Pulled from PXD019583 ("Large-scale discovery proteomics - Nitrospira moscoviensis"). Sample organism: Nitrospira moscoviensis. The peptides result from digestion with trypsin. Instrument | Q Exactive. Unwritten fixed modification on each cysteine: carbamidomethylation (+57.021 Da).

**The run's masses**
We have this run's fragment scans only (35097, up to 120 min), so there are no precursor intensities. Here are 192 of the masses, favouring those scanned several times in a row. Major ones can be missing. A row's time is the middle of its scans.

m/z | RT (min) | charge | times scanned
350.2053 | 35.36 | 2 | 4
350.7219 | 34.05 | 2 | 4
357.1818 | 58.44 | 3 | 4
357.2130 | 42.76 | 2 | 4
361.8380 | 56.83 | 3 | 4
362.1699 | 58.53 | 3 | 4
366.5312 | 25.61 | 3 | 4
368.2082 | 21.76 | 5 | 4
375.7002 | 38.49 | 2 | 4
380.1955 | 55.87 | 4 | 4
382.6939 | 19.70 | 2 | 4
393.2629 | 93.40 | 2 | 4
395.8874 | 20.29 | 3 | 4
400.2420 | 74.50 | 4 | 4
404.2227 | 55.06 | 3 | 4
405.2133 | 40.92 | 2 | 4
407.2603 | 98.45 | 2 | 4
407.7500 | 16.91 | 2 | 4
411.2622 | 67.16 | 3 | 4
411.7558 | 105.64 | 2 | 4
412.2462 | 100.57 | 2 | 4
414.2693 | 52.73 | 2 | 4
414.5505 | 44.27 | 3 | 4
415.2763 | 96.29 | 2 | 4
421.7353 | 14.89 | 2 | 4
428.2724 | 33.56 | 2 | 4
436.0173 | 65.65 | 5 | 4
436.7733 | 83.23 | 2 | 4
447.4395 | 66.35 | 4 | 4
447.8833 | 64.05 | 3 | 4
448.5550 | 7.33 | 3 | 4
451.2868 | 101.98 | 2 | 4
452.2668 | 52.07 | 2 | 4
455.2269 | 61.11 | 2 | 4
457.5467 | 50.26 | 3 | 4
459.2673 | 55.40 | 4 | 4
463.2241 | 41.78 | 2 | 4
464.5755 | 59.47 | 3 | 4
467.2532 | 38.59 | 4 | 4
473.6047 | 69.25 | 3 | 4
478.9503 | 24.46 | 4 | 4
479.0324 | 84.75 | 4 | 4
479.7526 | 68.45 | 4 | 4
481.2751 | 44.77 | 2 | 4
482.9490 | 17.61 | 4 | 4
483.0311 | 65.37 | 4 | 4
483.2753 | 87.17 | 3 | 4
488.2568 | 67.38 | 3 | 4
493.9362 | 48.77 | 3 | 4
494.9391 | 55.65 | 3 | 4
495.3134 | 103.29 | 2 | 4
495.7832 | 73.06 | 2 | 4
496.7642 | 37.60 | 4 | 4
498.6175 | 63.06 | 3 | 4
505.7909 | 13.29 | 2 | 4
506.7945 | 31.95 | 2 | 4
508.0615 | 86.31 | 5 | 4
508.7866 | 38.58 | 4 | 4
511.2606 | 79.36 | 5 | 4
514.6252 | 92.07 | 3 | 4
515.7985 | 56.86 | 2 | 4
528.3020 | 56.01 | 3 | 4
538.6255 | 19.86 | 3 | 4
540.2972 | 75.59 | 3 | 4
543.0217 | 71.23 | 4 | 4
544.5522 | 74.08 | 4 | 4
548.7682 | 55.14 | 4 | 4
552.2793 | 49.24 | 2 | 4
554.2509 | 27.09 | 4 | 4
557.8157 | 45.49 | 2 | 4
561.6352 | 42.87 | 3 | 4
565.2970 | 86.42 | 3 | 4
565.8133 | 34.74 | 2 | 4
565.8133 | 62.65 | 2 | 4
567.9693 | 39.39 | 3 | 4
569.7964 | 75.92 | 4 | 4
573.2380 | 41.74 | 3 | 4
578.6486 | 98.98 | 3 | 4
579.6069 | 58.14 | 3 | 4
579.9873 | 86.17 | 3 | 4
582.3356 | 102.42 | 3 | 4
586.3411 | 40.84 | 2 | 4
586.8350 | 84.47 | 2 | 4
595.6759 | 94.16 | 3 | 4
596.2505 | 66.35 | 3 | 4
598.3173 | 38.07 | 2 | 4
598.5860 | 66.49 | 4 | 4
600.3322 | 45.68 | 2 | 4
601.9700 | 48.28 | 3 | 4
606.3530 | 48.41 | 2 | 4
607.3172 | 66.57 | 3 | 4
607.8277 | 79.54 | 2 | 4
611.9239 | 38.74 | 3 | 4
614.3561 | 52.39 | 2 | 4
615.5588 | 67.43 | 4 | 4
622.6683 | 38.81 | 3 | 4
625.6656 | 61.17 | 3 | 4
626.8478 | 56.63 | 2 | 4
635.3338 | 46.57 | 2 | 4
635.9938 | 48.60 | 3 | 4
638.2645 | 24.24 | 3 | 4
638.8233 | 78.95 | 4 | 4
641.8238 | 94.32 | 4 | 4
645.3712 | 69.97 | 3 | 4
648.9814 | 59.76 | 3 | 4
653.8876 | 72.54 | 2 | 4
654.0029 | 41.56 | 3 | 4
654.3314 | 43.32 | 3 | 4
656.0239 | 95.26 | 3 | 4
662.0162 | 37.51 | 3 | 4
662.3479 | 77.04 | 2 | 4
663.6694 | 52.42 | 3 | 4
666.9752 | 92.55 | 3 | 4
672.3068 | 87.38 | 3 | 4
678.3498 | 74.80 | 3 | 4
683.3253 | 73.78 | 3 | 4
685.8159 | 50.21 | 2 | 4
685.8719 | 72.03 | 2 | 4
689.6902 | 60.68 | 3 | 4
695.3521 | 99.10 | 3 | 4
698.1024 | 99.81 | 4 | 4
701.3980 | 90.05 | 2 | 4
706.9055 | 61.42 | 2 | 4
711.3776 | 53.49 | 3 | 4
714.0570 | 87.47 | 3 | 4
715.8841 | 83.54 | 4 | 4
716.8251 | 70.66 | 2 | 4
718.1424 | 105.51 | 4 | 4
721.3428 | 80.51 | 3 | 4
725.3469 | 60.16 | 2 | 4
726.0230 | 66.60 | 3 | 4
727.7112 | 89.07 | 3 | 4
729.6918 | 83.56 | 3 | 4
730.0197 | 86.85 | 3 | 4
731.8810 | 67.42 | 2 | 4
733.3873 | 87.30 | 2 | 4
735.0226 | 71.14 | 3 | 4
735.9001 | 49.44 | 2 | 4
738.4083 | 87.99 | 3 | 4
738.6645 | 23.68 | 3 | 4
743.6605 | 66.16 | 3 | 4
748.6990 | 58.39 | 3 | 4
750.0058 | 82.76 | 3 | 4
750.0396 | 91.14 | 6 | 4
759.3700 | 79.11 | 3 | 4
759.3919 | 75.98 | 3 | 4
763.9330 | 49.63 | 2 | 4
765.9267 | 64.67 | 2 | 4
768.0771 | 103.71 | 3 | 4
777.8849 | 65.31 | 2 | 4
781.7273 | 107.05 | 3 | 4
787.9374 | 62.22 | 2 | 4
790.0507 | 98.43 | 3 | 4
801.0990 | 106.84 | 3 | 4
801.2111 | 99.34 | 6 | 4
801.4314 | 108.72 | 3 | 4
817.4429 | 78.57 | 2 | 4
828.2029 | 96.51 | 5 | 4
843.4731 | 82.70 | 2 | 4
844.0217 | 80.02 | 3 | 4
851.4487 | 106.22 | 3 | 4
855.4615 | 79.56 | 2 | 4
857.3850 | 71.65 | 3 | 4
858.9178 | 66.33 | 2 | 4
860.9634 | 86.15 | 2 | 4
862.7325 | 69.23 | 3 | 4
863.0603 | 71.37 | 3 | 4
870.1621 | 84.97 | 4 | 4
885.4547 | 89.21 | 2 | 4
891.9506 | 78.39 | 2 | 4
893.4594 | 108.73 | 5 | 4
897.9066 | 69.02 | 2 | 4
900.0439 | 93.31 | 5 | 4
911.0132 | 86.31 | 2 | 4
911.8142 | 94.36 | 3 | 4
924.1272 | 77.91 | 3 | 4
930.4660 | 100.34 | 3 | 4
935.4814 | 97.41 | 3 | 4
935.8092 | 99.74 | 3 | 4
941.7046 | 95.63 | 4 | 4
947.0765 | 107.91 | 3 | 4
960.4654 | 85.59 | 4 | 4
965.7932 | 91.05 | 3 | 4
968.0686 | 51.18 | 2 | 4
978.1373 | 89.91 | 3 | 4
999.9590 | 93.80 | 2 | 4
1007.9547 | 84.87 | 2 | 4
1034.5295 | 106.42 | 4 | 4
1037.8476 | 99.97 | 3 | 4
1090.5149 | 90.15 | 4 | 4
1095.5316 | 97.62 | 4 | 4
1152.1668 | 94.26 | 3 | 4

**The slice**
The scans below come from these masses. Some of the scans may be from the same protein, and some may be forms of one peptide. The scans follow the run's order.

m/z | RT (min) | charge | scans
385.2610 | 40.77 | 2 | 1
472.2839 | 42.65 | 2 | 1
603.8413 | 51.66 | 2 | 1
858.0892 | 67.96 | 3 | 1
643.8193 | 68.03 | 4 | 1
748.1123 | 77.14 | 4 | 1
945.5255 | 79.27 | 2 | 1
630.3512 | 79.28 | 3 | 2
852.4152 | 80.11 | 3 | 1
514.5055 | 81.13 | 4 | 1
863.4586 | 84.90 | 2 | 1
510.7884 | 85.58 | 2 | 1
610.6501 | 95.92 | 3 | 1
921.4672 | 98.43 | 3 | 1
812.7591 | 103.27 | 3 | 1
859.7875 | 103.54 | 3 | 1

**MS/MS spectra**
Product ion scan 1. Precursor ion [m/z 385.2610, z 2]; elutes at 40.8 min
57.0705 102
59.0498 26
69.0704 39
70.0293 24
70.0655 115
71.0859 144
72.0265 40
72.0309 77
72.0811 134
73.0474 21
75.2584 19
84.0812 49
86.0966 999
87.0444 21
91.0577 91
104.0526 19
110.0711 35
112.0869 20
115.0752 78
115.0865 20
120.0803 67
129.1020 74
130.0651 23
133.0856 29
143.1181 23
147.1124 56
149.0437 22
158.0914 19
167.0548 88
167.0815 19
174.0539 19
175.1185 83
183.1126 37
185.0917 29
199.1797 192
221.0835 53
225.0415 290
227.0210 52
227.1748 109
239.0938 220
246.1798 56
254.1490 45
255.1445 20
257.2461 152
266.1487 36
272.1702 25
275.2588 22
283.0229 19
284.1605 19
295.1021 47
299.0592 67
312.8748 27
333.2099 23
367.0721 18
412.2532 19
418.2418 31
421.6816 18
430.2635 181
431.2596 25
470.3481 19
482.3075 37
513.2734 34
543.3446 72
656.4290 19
Annotation: {"y1 +K": 147.11, "y2 +V": 246.18, "y3 +S": 333.21, "y4 +P": 430.26, "y5 +L": 543.34, "y6 +L": 656.43, "b2 +IL": 227.17, "y1-H2O": 129.10, "y4-H2O": 412.25, "a2": 199.18, "int(PS-H2O)": 167.08, "int(PS)": 185.09, "int(PSV-H2O)": 266.15, "int(PSV)": 284.16, "Imm-P": 70.07, "Imm-V": 72.08, "Imm-K-NH3": 84.08, "Imm-L/I": 86.10}
Peptide candidates:
* ILLPSVK 99%
Protein: Response regulator, LuxR family (NITMOv2_2539, A0A0K2GED7)

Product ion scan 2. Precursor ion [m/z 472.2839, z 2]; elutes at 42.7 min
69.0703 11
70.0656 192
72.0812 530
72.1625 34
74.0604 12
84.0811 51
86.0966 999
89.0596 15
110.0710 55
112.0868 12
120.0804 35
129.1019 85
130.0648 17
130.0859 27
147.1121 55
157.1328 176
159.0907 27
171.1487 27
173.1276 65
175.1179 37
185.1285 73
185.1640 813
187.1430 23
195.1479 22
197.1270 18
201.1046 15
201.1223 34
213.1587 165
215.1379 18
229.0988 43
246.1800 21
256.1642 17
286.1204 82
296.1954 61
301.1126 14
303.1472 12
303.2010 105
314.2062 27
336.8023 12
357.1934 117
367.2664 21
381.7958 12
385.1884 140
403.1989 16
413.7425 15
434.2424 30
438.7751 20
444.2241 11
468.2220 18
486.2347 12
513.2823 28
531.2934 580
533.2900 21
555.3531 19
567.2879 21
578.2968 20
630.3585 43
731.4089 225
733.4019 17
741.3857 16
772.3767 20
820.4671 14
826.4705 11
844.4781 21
Annotation: {"y1 +K": 147.11, "y2 +V": 246.18, "y3 +G": 303.20, "y4 +M": 434.24, "y5 +P": 531.29, "y6 +V": 630.36, "y7 +T": 731.41, "b2 +VI": 213.16, "b3 +T": 314.21, "y1-H2O": 129.10, "y1-NH3": 130.09, "y8-H2O++": 413.74, "b2-H2O": 195.15, "b3-H2O": 296.20, "a2": 185.16, "int(TV-CO)": 173.13, "int(IT-CO)": 187.14, "int(VP)": 197.13, "int(PM-CO)": 201.10, "int(TV)": 201.12, "int(IT)": 215.14, "int(PM)": 229.10, "int(PMG)": 286.12, "int(VPMG)": 385.19, "Imm-P": 70.07, "Imm-V": 72.08, "Imm-T": 74.06, "Imm-K-NH3": 84.08, "Imm-L/I": 86.10}
Peptide candidates:
* VITVPMGVK 99%
Protein: Dihydroorotate dehydrogenase (pyrD, A0A0K2G972)

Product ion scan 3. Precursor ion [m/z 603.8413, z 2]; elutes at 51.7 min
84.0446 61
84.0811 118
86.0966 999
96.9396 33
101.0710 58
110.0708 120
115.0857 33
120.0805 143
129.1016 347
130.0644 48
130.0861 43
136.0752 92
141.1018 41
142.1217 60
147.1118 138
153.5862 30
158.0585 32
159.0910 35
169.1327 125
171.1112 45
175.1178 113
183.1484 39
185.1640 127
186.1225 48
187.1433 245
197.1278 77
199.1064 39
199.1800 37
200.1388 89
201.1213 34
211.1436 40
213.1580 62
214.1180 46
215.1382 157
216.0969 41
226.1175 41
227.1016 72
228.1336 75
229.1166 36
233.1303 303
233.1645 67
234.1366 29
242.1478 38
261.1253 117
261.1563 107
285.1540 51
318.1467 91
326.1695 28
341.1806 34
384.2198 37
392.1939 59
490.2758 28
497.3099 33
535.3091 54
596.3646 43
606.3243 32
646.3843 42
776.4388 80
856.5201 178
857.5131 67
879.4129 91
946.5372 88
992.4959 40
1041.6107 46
Annotation: {"y1 +K": 147.11, "y8": 776.44, "b2 +M[Oxidation]I": 261.13, "b3 +G": 318.15, "y1-H2O": 129.10, "y1-NH3": 130.09, "y11-H2O": 1041.61, "b2-CH4SO": 197.13, "a2": 233.13, "int(AGV)": 228.13, "int(IAG)": 242.15, "Imm-K-NH3": 84.08, "Imm-L/I": 86.10}
Peptide candidates:
* M[Oxidation]IGLSTTIAGVK 90%
Protein: Dihydroorotate dehydrogenase (pyrD, A0A0K2G972)

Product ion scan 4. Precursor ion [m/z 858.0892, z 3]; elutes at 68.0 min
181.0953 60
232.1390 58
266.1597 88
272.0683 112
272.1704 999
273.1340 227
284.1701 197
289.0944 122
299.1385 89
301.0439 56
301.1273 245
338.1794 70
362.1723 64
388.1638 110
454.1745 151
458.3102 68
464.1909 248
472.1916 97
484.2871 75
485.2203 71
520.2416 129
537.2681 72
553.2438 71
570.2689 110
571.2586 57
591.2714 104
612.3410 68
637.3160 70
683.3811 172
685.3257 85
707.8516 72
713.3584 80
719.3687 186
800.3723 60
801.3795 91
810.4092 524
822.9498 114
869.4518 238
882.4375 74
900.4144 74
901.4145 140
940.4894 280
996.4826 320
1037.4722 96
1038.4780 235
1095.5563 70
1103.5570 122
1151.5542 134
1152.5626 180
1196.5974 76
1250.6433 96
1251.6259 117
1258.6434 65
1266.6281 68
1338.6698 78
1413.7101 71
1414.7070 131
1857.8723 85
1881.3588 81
Annotation: {"y2 +HK": 284.17, "y4 +SL": 484.29, "y5 +Q": 612.34, "y6 +A": 683.38, "y7 +W": 869.45, "y8 +A": 940.49, "y9 +Y": 1103.56, "y10 +Y": 1266.63, "b2 +QC": 289.09, "b3 +V": 388.16, "y2-H2O": 266.16, "b2-NH3": 272.07, "b4-NH3": 472.19, "b5-H2O": 570.27, "b5-NH3": 571.26, "int(SLH)": 338.18, "int(PTYSAA)": 591.27}
Peptide candidates:
* QCVTVKPTYSAAYYAWAQSLHK 90%
Protein: Uncharacterized protein (NITMOv2_3600, A0A0K2GHA6)

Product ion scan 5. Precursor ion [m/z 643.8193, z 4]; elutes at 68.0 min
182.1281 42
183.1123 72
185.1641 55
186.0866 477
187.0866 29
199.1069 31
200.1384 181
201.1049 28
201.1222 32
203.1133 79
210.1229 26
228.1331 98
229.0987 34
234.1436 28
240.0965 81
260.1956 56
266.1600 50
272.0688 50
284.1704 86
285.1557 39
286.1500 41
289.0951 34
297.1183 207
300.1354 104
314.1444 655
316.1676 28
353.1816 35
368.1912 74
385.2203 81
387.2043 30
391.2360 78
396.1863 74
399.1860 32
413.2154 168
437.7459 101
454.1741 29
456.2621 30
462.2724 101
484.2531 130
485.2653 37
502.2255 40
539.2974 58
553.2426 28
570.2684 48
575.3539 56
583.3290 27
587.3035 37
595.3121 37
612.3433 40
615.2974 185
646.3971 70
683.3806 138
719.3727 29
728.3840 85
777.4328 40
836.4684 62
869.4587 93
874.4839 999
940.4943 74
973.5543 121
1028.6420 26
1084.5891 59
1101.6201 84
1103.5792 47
The same neutral mass as scan 4, at another charge and at about the same time. Shared peaks include that scan's b2, y2, y5, y6, y7 and y8.
Annotation: {"y2 +HK": 284.17, "y5 +QSL": 612.34, "y6 +A": 683.38, "y7 +W": 869.46, "y8 +A": 940.49, "b2 +QC": 289.10, "y2-H2O": 266.16, "y5-NH3": 595.31, "b2-NH3": 272.07, "b5-H2O": 570.27}
Peptide candidates:
* QCVTVKPTYSAAYYAWAQSLHK 90%
Protein: Uncharacterized protein (NITMOv2_3600, A0A0K2GHA6)
Looks chimeric with: GQQVPMALAMLK (2+), giving b2 186.09, y2 260.20, b3 314.14, y3 391.24, b4 413.22, y4 462.27, y5 575.35, y6 646.40, y7 777.43, y8 874.48, y9 973.55

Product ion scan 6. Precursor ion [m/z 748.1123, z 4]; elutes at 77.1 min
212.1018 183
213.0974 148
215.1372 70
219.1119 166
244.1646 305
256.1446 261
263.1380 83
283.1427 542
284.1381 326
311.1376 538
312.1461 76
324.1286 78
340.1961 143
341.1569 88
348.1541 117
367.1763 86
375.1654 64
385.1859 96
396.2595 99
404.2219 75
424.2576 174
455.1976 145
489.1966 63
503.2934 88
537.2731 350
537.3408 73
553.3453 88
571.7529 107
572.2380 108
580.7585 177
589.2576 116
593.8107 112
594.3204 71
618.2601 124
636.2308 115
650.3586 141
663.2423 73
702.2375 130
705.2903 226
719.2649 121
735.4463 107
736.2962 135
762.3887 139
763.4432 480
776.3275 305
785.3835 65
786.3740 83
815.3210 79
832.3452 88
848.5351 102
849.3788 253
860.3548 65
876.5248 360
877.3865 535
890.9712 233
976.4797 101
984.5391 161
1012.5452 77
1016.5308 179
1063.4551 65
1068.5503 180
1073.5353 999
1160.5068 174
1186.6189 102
Annotation: no assignments
Peptide candidates: unassigned

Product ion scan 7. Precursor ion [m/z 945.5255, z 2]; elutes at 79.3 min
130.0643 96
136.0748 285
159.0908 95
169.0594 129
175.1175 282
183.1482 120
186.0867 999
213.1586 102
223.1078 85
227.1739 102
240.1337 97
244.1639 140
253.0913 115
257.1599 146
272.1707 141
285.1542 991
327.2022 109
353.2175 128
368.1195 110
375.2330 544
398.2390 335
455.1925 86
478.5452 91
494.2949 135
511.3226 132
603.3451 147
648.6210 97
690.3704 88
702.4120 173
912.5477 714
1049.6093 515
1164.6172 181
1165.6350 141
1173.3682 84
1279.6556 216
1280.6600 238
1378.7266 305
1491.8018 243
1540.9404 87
Annotation: {"y1 +R": 175.12, "y3 +SL": 375.23, "y5 +LD": 603.35, "y6 +V": 702.41, "y8 +PL": 912.55, "y9 +H": 1049.61, "y11 +DD": 1279.66, "y12 +V": 1378.73, "y13 +L": 1491.80, "b2 +AN": 186.09, "b3 +V": 285.15, "b4 +L": 398.24, "b5 +L": 511.32, "b2-NH3": 169.06, "b5-NH3": 494.29, "a3": 257.16, "int(VL)": 213.16, "int(LL)": 227.17, "int(DH)": 253.09, "int(NVL)": 327.20, "int(DDH)": 368.12, "y11 M+1": 1280.66}
Peptide candidates:
* ANVLLVDDHPLVLDSLR at M+1 99%
Protein: Response regulator, LuxR family (NITMOv2_2539, A0A0K2GED7)

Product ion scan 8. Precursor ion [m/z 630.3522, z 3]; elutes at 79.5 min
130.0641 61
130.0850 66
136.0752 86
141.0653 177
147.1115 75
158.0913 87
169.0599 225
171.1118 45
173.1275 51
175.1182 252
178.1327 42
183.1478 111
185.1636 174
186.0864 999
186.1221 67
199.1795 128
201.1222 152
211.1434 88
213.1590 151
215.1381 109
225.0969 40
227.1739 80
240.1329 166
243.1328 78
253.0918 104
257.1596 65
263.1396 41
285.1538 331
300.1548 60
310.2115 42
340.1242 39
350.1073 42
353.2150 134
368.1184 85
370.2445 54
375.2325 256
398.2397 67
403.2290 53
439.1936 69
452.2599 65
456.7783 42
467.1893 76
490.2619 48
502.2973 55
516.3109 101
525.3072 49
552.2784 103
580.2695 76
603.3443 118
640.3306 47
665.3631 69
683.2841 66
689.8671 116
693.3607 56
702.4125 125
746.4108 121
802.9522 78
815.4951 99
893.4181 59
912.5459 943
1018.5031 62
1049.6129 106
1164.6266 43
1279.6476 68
Annotation: {"y1 +R": 175.12, "y3 +SL": 375.23, "y4 +D": 490.26, "y5 +L": 603.34, "y6 +V": 702.41, "y7 +L": 815.50, "y8 +P": 912.55, "y8++": 456.78, "y9 +H": 1049.61, "y9++": 525.31, "y10 +D": 1164.63, "y11 +D": 1279.65, "y11++": 640.33, "y12++ +V": 689.87, "y13++ +L": 746.41, "y14++ +L": 802.95, "b2 +AN": 186.09, "b3 +V": 285.15, "b4 +L": 398.24, "b2-NH3": 169.06, "a2": 158.09, "a3": 257.16, "a4": 370.24, "int(SL-CO)": 173.13, "int(PL-CO)": 183.15, "int(VL-CO)": 185.16, "int(LL-CO)": 199.18, "int(SL)": 201.12, "int(PL)": 211.14, "int(VL)": 213.16, "int(DH-CO)": 225.10, "int(LL)": 227.17, "int(DH)": 253.09, "int(PLV)": 310.21, "int(DDH)": 368.12, "int(VDDH)": 467.19}
Peptide candidates:
* ANVLLVDDHPLVLDSLR 99%
Protein: Response regulator, LuxR family (NITMOv2_2539, A0A0K2GED7)

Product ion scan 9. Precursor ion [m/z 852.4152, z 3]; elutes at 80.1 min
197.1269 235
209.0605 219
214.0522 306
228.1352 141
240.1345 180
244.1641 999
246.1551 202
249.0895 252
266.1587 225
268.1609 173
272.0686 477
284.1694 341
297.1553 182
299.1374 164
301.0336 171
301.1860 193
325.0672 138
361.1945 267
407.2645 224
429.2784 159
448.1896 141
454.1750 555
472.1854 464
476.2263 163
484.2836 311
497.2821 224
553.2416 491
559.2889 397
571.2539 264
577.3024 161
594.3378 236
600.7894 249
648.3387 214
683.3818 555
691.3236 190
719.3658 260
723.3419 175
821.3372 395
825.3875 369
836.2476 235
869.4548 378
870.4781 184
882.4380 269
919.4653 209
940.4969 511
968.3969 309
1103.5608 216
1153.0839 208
Against scan 4, this peptide measures about 17.02 Da lighter. The peaks in common include scan 4's y2, y4, y6, y7, y8 and y9. Moved by the same mass: scan 4's b2 to 272.07.
Annotation: {"y2 +HK": 284.17, "y4 +SL": 484.28, "y6 +AQ": 683.38, "y7 +W": 869.45, "y8 +A": 940.50, "y9 +Y": 1103.56, "b2 +[Gln->pyro-Glu]-QC": 272.07, "b4 +VT": 472.19, "b5 +V": 571.25, "y2-H2O": 266.16, "y5-H2O": 594.34, "b4-H2O": 454.18, "b5-H2O": 553.24, "b11-H2O++": 600.79}
Peptide candidates:
* [Gln->pyro-Glu]-QCVTVKPTYSAAYYAWAQSLHK 90%
Protein: Uncharacterized protein (NITMOv2_3600, A0A0K2GHA6)

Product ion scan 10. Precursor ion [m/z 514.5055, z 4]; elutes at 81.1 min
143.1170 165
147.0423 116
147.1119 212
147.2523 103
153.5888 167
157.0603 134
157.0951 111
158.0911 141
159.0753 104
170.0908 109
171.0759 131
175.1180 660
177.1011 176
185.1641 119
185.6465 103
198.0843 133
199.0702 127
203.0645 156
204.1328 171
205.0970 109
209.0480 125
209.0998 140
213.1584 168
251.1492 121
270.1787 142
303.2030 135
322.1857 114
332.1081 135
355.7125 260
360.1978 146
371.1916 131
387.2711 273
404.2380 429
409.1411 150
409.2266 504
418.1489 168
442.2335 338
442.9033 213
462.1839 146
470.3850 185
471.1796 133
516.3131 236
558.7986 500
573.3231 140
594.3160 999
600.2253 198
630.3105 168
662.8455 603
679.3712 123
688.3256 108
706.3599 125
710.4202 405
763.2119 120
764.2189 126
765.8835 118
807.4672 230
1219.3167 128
Annotation: {"y1 +R": 175.12, "y7++": 409.23, "y10++ +AID": 558.80, "y11++ +A": 594.32, "y12++ +H": 662.85, "y12+++": 442.23, "y1-NH3": 158.09, "y5-NH3": 630.31, "b2-H2O": 198.08, "b2-NH3": 199.07, "b5-H2O": 471.18, "b6-H2O": 600.23, "int(LHA)": 322.19, "int(SDE)": 332.11, "int(AAID)": 371.19}
Peptide candidates:
* QSASDELHAAIDAVMANRR 90%
Protein: Response regulator, LuxR family (NITMOv2_2539, A0A0K2GED7)

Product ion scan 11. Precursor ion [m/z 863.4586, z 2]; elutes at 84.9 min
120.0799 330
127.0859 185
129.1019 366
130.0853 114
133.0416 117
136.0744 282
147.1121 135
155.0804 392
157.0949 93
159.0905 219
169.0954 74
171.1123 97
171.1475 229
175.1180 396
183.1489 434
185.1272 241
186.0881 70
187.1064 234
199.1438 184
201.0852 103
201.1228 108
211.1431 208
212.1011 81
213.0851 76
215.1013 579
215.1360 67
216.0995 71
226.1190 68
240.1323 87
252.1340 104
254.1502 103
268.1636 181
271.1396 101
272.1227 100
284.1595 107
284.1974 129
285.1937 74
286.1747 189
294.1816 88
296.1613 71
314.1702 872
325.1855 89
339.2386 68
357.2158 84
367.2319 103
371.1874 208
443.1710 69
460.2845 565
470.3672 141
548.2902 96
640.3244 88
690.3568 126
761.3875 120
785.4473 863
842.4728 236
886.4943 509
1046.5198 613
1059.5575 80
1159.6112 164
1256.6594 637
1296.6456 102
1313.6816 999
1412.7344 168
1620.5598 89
Annotation: {"y1 +R": 175.12, "y4 +TLA": 460.28, "y7 +PLD": 785.45, "y8 +T": 886.49, "y9 +C": 1046.52, "y10 +L": 1159.61, "y11 +P": 1256.66, "y12 +G": 1313.68, "b2 +VD": 215.10, "b3 +V": 314.17, "y12-NH3": 1296.65, "b3-H2O": 296.16, "a2": 187.11, "a3": 286.17, "int(GP-CO)": 127.09, "int(VG-CO)": 129.10, "int(GP)": 155.08, "int(VG)": 157.09, "int(VV-CO)": 171.15, "int(PL-CO)": 183.15, "int(LA)": 185.13, "int(VV)": 199.14, "int(PL)": 211.14, "int(TL)": 215.14, "int(VGP)": 254.15, "int(GPL)": 268.16, "int(VGPL)": 367.23, "int(DVVG)": 371.19, "Imm-C(cam)": 133.04}
Peptide candidates:
* VDVVGPLCTPLDTLAR 99%
Protein: Diaminopimelate decarboxylase (NITMOv2_3385, A0A0K2GGN1)

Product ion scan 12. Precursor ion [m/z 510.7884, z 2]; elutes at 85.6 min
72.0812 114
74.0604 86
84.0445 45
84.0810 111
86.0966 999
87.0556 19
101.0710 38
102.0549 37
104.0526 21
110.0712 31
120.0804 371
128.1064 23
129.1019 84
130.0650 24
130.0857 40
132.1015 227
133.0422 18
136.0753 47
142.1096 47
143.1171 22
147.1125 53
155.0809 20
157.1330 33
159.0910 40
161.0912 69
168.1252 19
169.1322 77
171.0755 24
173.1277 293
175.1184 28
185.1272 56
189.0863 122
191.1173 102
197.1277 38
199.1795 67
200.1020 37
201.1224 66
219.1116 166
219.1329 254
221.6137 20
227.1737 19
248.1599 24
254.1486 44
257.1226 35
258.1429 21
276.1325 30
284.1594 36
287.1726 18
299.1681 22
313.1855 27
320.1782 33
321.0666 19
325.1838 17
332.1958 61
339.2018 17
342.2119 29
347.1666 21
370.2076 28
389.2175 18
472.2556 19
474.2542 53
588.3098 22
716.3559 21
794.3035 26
Annotation: {"y1 +L": 132.10, "y2 +S": 219.13, "y3 +T": 320.18, "b2 +FA": 219.11, "b3 +L": 332.20, "b6 +AQG": 588.31, "y2-H2O": 201.12, "a2": 191.12, "int(AL-CO)": 157.13, "int(TS-CO)": 161.09, "int(TS-H2O)": 171.08, "int(AL)": 185.13, "int(TS)": 189.09, "int(AQ)": 200.10, "int(AQG)": 257.12, "int(QGI)": 299.17, "int(LAQ)": 313.19, "int(LAQG)": 370.21, "Imm-T": 74.06, "Imm-Q-NH3": 84.04, "Imm-L/I": 86.10, "Imm-Q": 101.07, "Imm-F": 120.08}
Peptide candidates:
* FALAQGITSL 99%
Protein: Response regulator, LuxR family (NITMOv2_2539, A0A0K2GED7)

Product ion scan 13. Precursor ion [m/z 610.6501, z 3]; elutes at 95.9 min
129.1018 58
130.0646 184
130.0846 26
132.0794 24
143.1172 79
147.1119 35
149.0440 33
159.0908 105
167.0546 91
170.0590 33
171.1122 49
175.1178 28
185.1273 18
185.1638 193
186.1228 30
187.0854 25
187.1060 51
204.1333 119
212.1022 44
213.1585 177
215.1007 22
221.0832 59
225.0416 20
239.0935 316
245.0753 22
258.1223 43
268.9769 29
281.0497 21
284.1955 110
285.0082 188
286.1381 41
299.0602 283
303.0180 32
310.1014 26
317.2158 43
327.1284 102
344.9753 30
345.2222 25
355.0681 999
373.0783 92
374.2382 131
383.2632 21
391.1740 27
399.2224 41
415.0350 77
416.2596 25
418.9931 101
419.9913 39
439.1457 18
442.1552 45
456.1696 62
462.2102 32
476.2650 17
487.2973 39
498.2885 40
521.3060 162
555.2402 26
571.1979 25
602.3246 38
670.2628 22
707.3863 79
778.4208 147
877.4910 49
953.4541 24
Annotation: {"y1 +K": 147.11, "y2 +G": 204.13, "y3 +L": 317.22, "y4 +G": 374.24, "y5 +F": 521.31, "y6 +W": 707.39, "y7 +A": 778.42, "y8 +V": 877.49, "b2 +VL": 213.16, "b3 +A": 284.20, "b4 +V": 383.26, "b5 +D": 498.29, "b9": 953.45, "y1-H2O": 129.10, "y1-NH3": 130.08, "y2-H2O": 186.12, "y2-NH3": 187.11, "a2": 185.16, "int(AVD)": 286.14, "int(DPN)": 327.13, "int(WFG)": 391.17, "int(LAVD)": 399.22, "int(DPND)": 442.16, "int(PNDE)": 456.17, "int(AWFG)": 462.21, "int(PNDEV)": 555.24, "Imm-W": 159.09}
Peptide candidates:
* VLAVDPNDEVAWFGLGK 99%
Protein: Uncharacterized protein (NITMOv2_3600, A0A0K2GHA6)

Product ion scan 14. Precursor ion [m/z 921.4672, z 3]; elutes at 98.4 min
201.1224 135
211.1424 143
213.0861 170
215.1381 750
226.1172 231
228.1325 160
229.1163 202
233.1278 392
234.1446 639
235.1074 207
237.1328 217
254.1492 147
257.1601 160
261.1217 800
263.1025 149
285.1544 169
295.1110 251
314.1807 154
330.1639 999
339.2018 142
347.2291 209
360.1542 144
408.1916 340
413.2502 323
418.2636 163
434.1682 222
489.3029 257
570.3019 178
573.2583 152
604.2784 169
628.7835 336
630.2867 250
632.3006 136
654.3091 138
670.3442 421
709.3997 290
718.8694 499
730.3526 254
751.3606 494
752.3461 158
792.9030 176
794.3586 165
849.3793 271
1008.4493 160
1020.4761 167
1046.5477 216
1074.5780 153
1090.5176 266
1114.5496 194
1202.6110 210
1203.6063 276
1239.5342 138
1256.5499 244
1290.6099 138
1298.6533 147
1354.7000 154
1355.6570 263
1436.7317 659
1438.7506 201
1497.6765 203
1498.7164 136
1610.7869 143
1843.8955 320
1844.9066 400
Annotation: {"y2 +SK": 234.14, "y3 +L": 347.23, "y4 +A": 418.26, "y5 +A": 489.30, "y11": 1202.61, "y12++ +H": 670.34, "y13 +P": 1436.73, "y13++": 718.87, "y16 +PYF": 1843.90, "b2 +TI": 215.14, "b3 +D": 330.16, "y4-NH3++": 201.12, "b6-H2O": 573.26, "b7-H2O": 630.29, "int(GGL)": 228.13, "int(GVP)": 254.15, "int(GGGL)": 285.15, "int(PYF)": 408.19, "y11 M+1": 1203.61, "y16 M+1": 1844.91}
Peptide candidates:
* TIDFGGGLGVPYFPHEQELDVAALSK at M+2 90%
Protein: Diaminopimelate decarboxylase (NITMOv2_3385, A0A0K2GGN1)

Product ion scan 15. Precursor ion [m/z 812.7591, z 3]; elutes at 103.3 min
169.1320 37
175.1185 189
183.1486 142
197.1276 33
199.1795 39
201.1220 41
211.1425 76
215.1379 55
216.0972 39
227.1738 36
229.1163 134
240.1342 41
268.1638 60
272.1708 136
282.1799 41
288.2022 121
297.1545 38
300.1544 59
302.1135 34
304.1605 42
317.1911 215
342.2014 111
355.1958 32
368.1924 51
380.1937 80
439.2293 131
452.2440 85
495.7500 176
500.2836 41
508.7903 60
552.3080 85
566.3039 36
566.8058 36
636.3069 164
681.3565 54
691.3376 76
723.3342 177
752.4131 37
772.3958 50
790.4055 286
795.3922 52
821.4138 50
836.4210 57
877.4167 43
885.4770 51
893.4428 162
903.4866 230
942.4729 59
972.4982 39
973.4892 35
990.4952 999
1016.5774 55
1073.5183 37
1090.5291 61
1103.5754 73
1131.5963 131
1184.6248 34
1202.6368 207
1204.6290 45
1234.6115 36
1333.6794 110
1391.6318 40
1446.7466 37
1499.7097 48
Annotation: {"y1 +R": 175.12, "y3 +AA": 317.19, "y6 +GFD": 636.31, "y7 +S": 723.33, "y8 +L": 836.42, "y9 +G": 893.44, "y10 +P": 990.50, "y10++": 495.75, "y11 +L": 1103.58, "y12 +M": 1234.61, "b3 +ELH": 380.19, "b6 +PDV": 691.34, "b7 +V": 790.41, "b8 +L": 903.49, "b8++": 452.24, "b9 +L": 1016.58, "b9++": 508.79, "b10 +D": 1131.60, "b10++": 566.30, "b11 +A": 1202.64, "b12 +M": 1333.68, "b13 +L": 1446.75, "y10-H2O": 972.50, "b7-H2O": 772.40, "b8-H2O": 885.48, "b11-H2O": 1184.62, "a2": 215.14, "int(LP-CO)": 183.15, "int(LL-CO)": 199.18, "int(LS)": 201.12, "int(LP)": 211.14, "int(LL)": 227.17, "int(LD)": 229.12, "int(LPG)": 268.16, "int(LDA)": 300.15, "int(LLD)": 342.20, "int(PGLS)": 355.20, "b10++ M+1": 566.81}
Peptide candidates:
* ELHPDVVLLDAMLPGLSGFDAAR 90%
Protein: Response regulator, LuxR family (NITMOv2_2539, A0A0K2GED7)

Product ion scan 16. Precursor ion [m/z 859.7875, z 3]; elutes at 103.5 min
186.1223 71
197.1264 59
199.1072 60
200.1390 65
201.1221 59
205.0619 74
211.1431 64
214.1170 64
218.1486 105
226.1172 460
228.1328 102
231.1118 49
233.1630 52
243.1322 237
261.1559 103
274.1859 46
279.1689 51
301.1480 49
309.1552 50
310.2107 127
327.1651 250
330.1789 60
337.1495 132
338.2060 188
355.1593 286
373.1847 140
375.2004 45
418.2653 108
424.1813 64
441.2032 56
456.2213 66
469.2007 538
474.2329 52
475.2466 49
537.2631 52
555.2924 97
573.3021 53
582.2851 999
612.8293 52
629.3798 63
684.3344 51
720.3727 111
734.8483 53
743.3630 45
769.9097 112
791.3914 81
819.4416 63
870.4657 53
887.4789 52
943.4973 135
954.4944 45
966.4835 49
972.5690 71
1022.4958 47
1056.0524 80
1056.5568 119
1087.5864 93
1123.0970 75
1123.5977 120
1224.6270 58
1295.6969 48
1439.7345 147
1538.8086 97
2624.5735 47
Annotation: {"y2 +AK": 218.15, "y4 +SL": 418.27, "y9": 972.57, "y10 +D": 1087.59, "y11++ +H": 612.83, "y12 +A": 1295.70, "y14 +GS": 1439.73, "y14++": 720.37, "y15 +V": 1538.81, "y15++": 769.91, "y16++ +V": 819.44, "y18++ +FT": 943.50, "y20++ +PQ": 1056.05, "b3 +[Gln->pyro-Glu]-QLL": 338.21, "y2-H2O": 200.14, "y2-NH3": 201.12, "a2": 197.13, "a3": 310.21, "int(EPQ-H2O)": 337.15, "int(EPQ)": 355.16, "int(PQF)": 373.18, "int(PQFT)": 474.23, "int(PQFTV)": 573.30, "y20++ M+1": 1056.56}
Peptide candidates:
* [Gln->pyro-Glu]-QLLEPQFTVVGSAHDAQELLSLAK 99%
Protein: Response regulator, LuxR family (NITMOv2_2539, A0A0K2GED7)

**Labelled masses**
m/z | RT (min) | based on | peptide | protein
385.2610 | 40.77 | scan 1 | ILLPSVK | Response regulator, LuxR family (A0A0K2GED7)
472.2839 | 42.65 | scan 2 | VITVPMGVK | pyrD
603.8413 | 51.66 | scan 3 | M[Oxidation]IGLSTTIAGVK | pyrD
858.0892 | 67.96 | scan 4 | QCVTVKPTYSAAYYAWAQSLHK | Uncharacterized protein (A0A0K2GHA6)
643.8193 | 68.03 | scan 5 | QCVTVKPTYSAAYYAWAQSLHK | Uncharacterized protein (A0A0K2GHA6)
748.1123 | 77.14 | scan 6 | unknown | -
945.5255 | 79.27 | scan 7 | ANVLLVDDHPLVLDSLR at M+1 | Response regulator, LuxR family (A0A0K2GED7)
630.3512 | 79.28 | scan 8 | ANVLLVDDHPLVLDSLR | Response regulator, LuxR family (A0A0K2GED7)
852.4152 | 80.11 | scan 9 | [Gln->pyro-Glu]-QCVTVKPTYSAAYYAWAQSLHK | Uncharacterized protein (A0A0K2GHA6)
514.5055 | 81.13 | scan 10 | QSASDELHAAIDAVMANRR | Response regulator, LuxR family (A0A0K2GED7)
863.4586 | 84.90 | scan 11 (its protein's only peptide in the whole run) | VDVVGPLCTPLDTLAR | Diaminopimelate decarboxylase (A0A0K2GGN1) (rests on one peptide)
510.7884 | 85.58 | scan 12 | FALAQGITSL | Response regulator, LuxR family (A0A0K2GED7)
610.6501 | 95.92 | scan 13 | VLAVDPNDEVAWFGLGK | Uncharacterized protein (A0A0K2GHA6)
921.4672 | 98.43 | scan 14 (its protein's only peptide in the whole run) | TIDFGGGLGVPYFPHEQELDVAALSK at M+2 | Diaminopimelate decarboxylase (A0A0K2GGN1) (rests on one peptide)
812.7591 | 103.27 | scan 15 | ELHPDVVLLDAMLPGLSGFDAAR | Response regulator, LuxR family (A0A0K2GED7)
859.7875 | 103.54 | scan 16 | [Gln->pyro-Glu]-QLLEPQFTVVGSAHDAQELLSLAK | Response regulator, LuxR family (A0A0K2GED7)

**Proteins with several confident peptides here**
- Scans 1, 7, 8, 10, 12, 15 and 16: 6 peptides of Response regulator, LuxR family (NITMOv2_2539, A0A0K2GED7). These scans cover residues 4-67, 71-77, 105-123 and 204-213 of its 213 residues.
- Scans 2 and 3: 2 peptides of Dihydroorotate dehydrogenase (pyrD, A0A0K2G972). These scans cover residues 1-12 and 154-162 of its 309 residues.
- Scans 4, 5, 9 and 13: 2 peptides of Uncharacterized protein (NITMOv2_3600, A0A0K2GHA6). These scans cover residues 12-28 and 45-66 of its 105 residues.
- Scans 11 and 14: 2 peptides of Diaminopimelate decarboxylase (NITMOv2_3385, A0A0K2GGN1). These scans cover residues 240-265 and 356-371 of its 427 residues.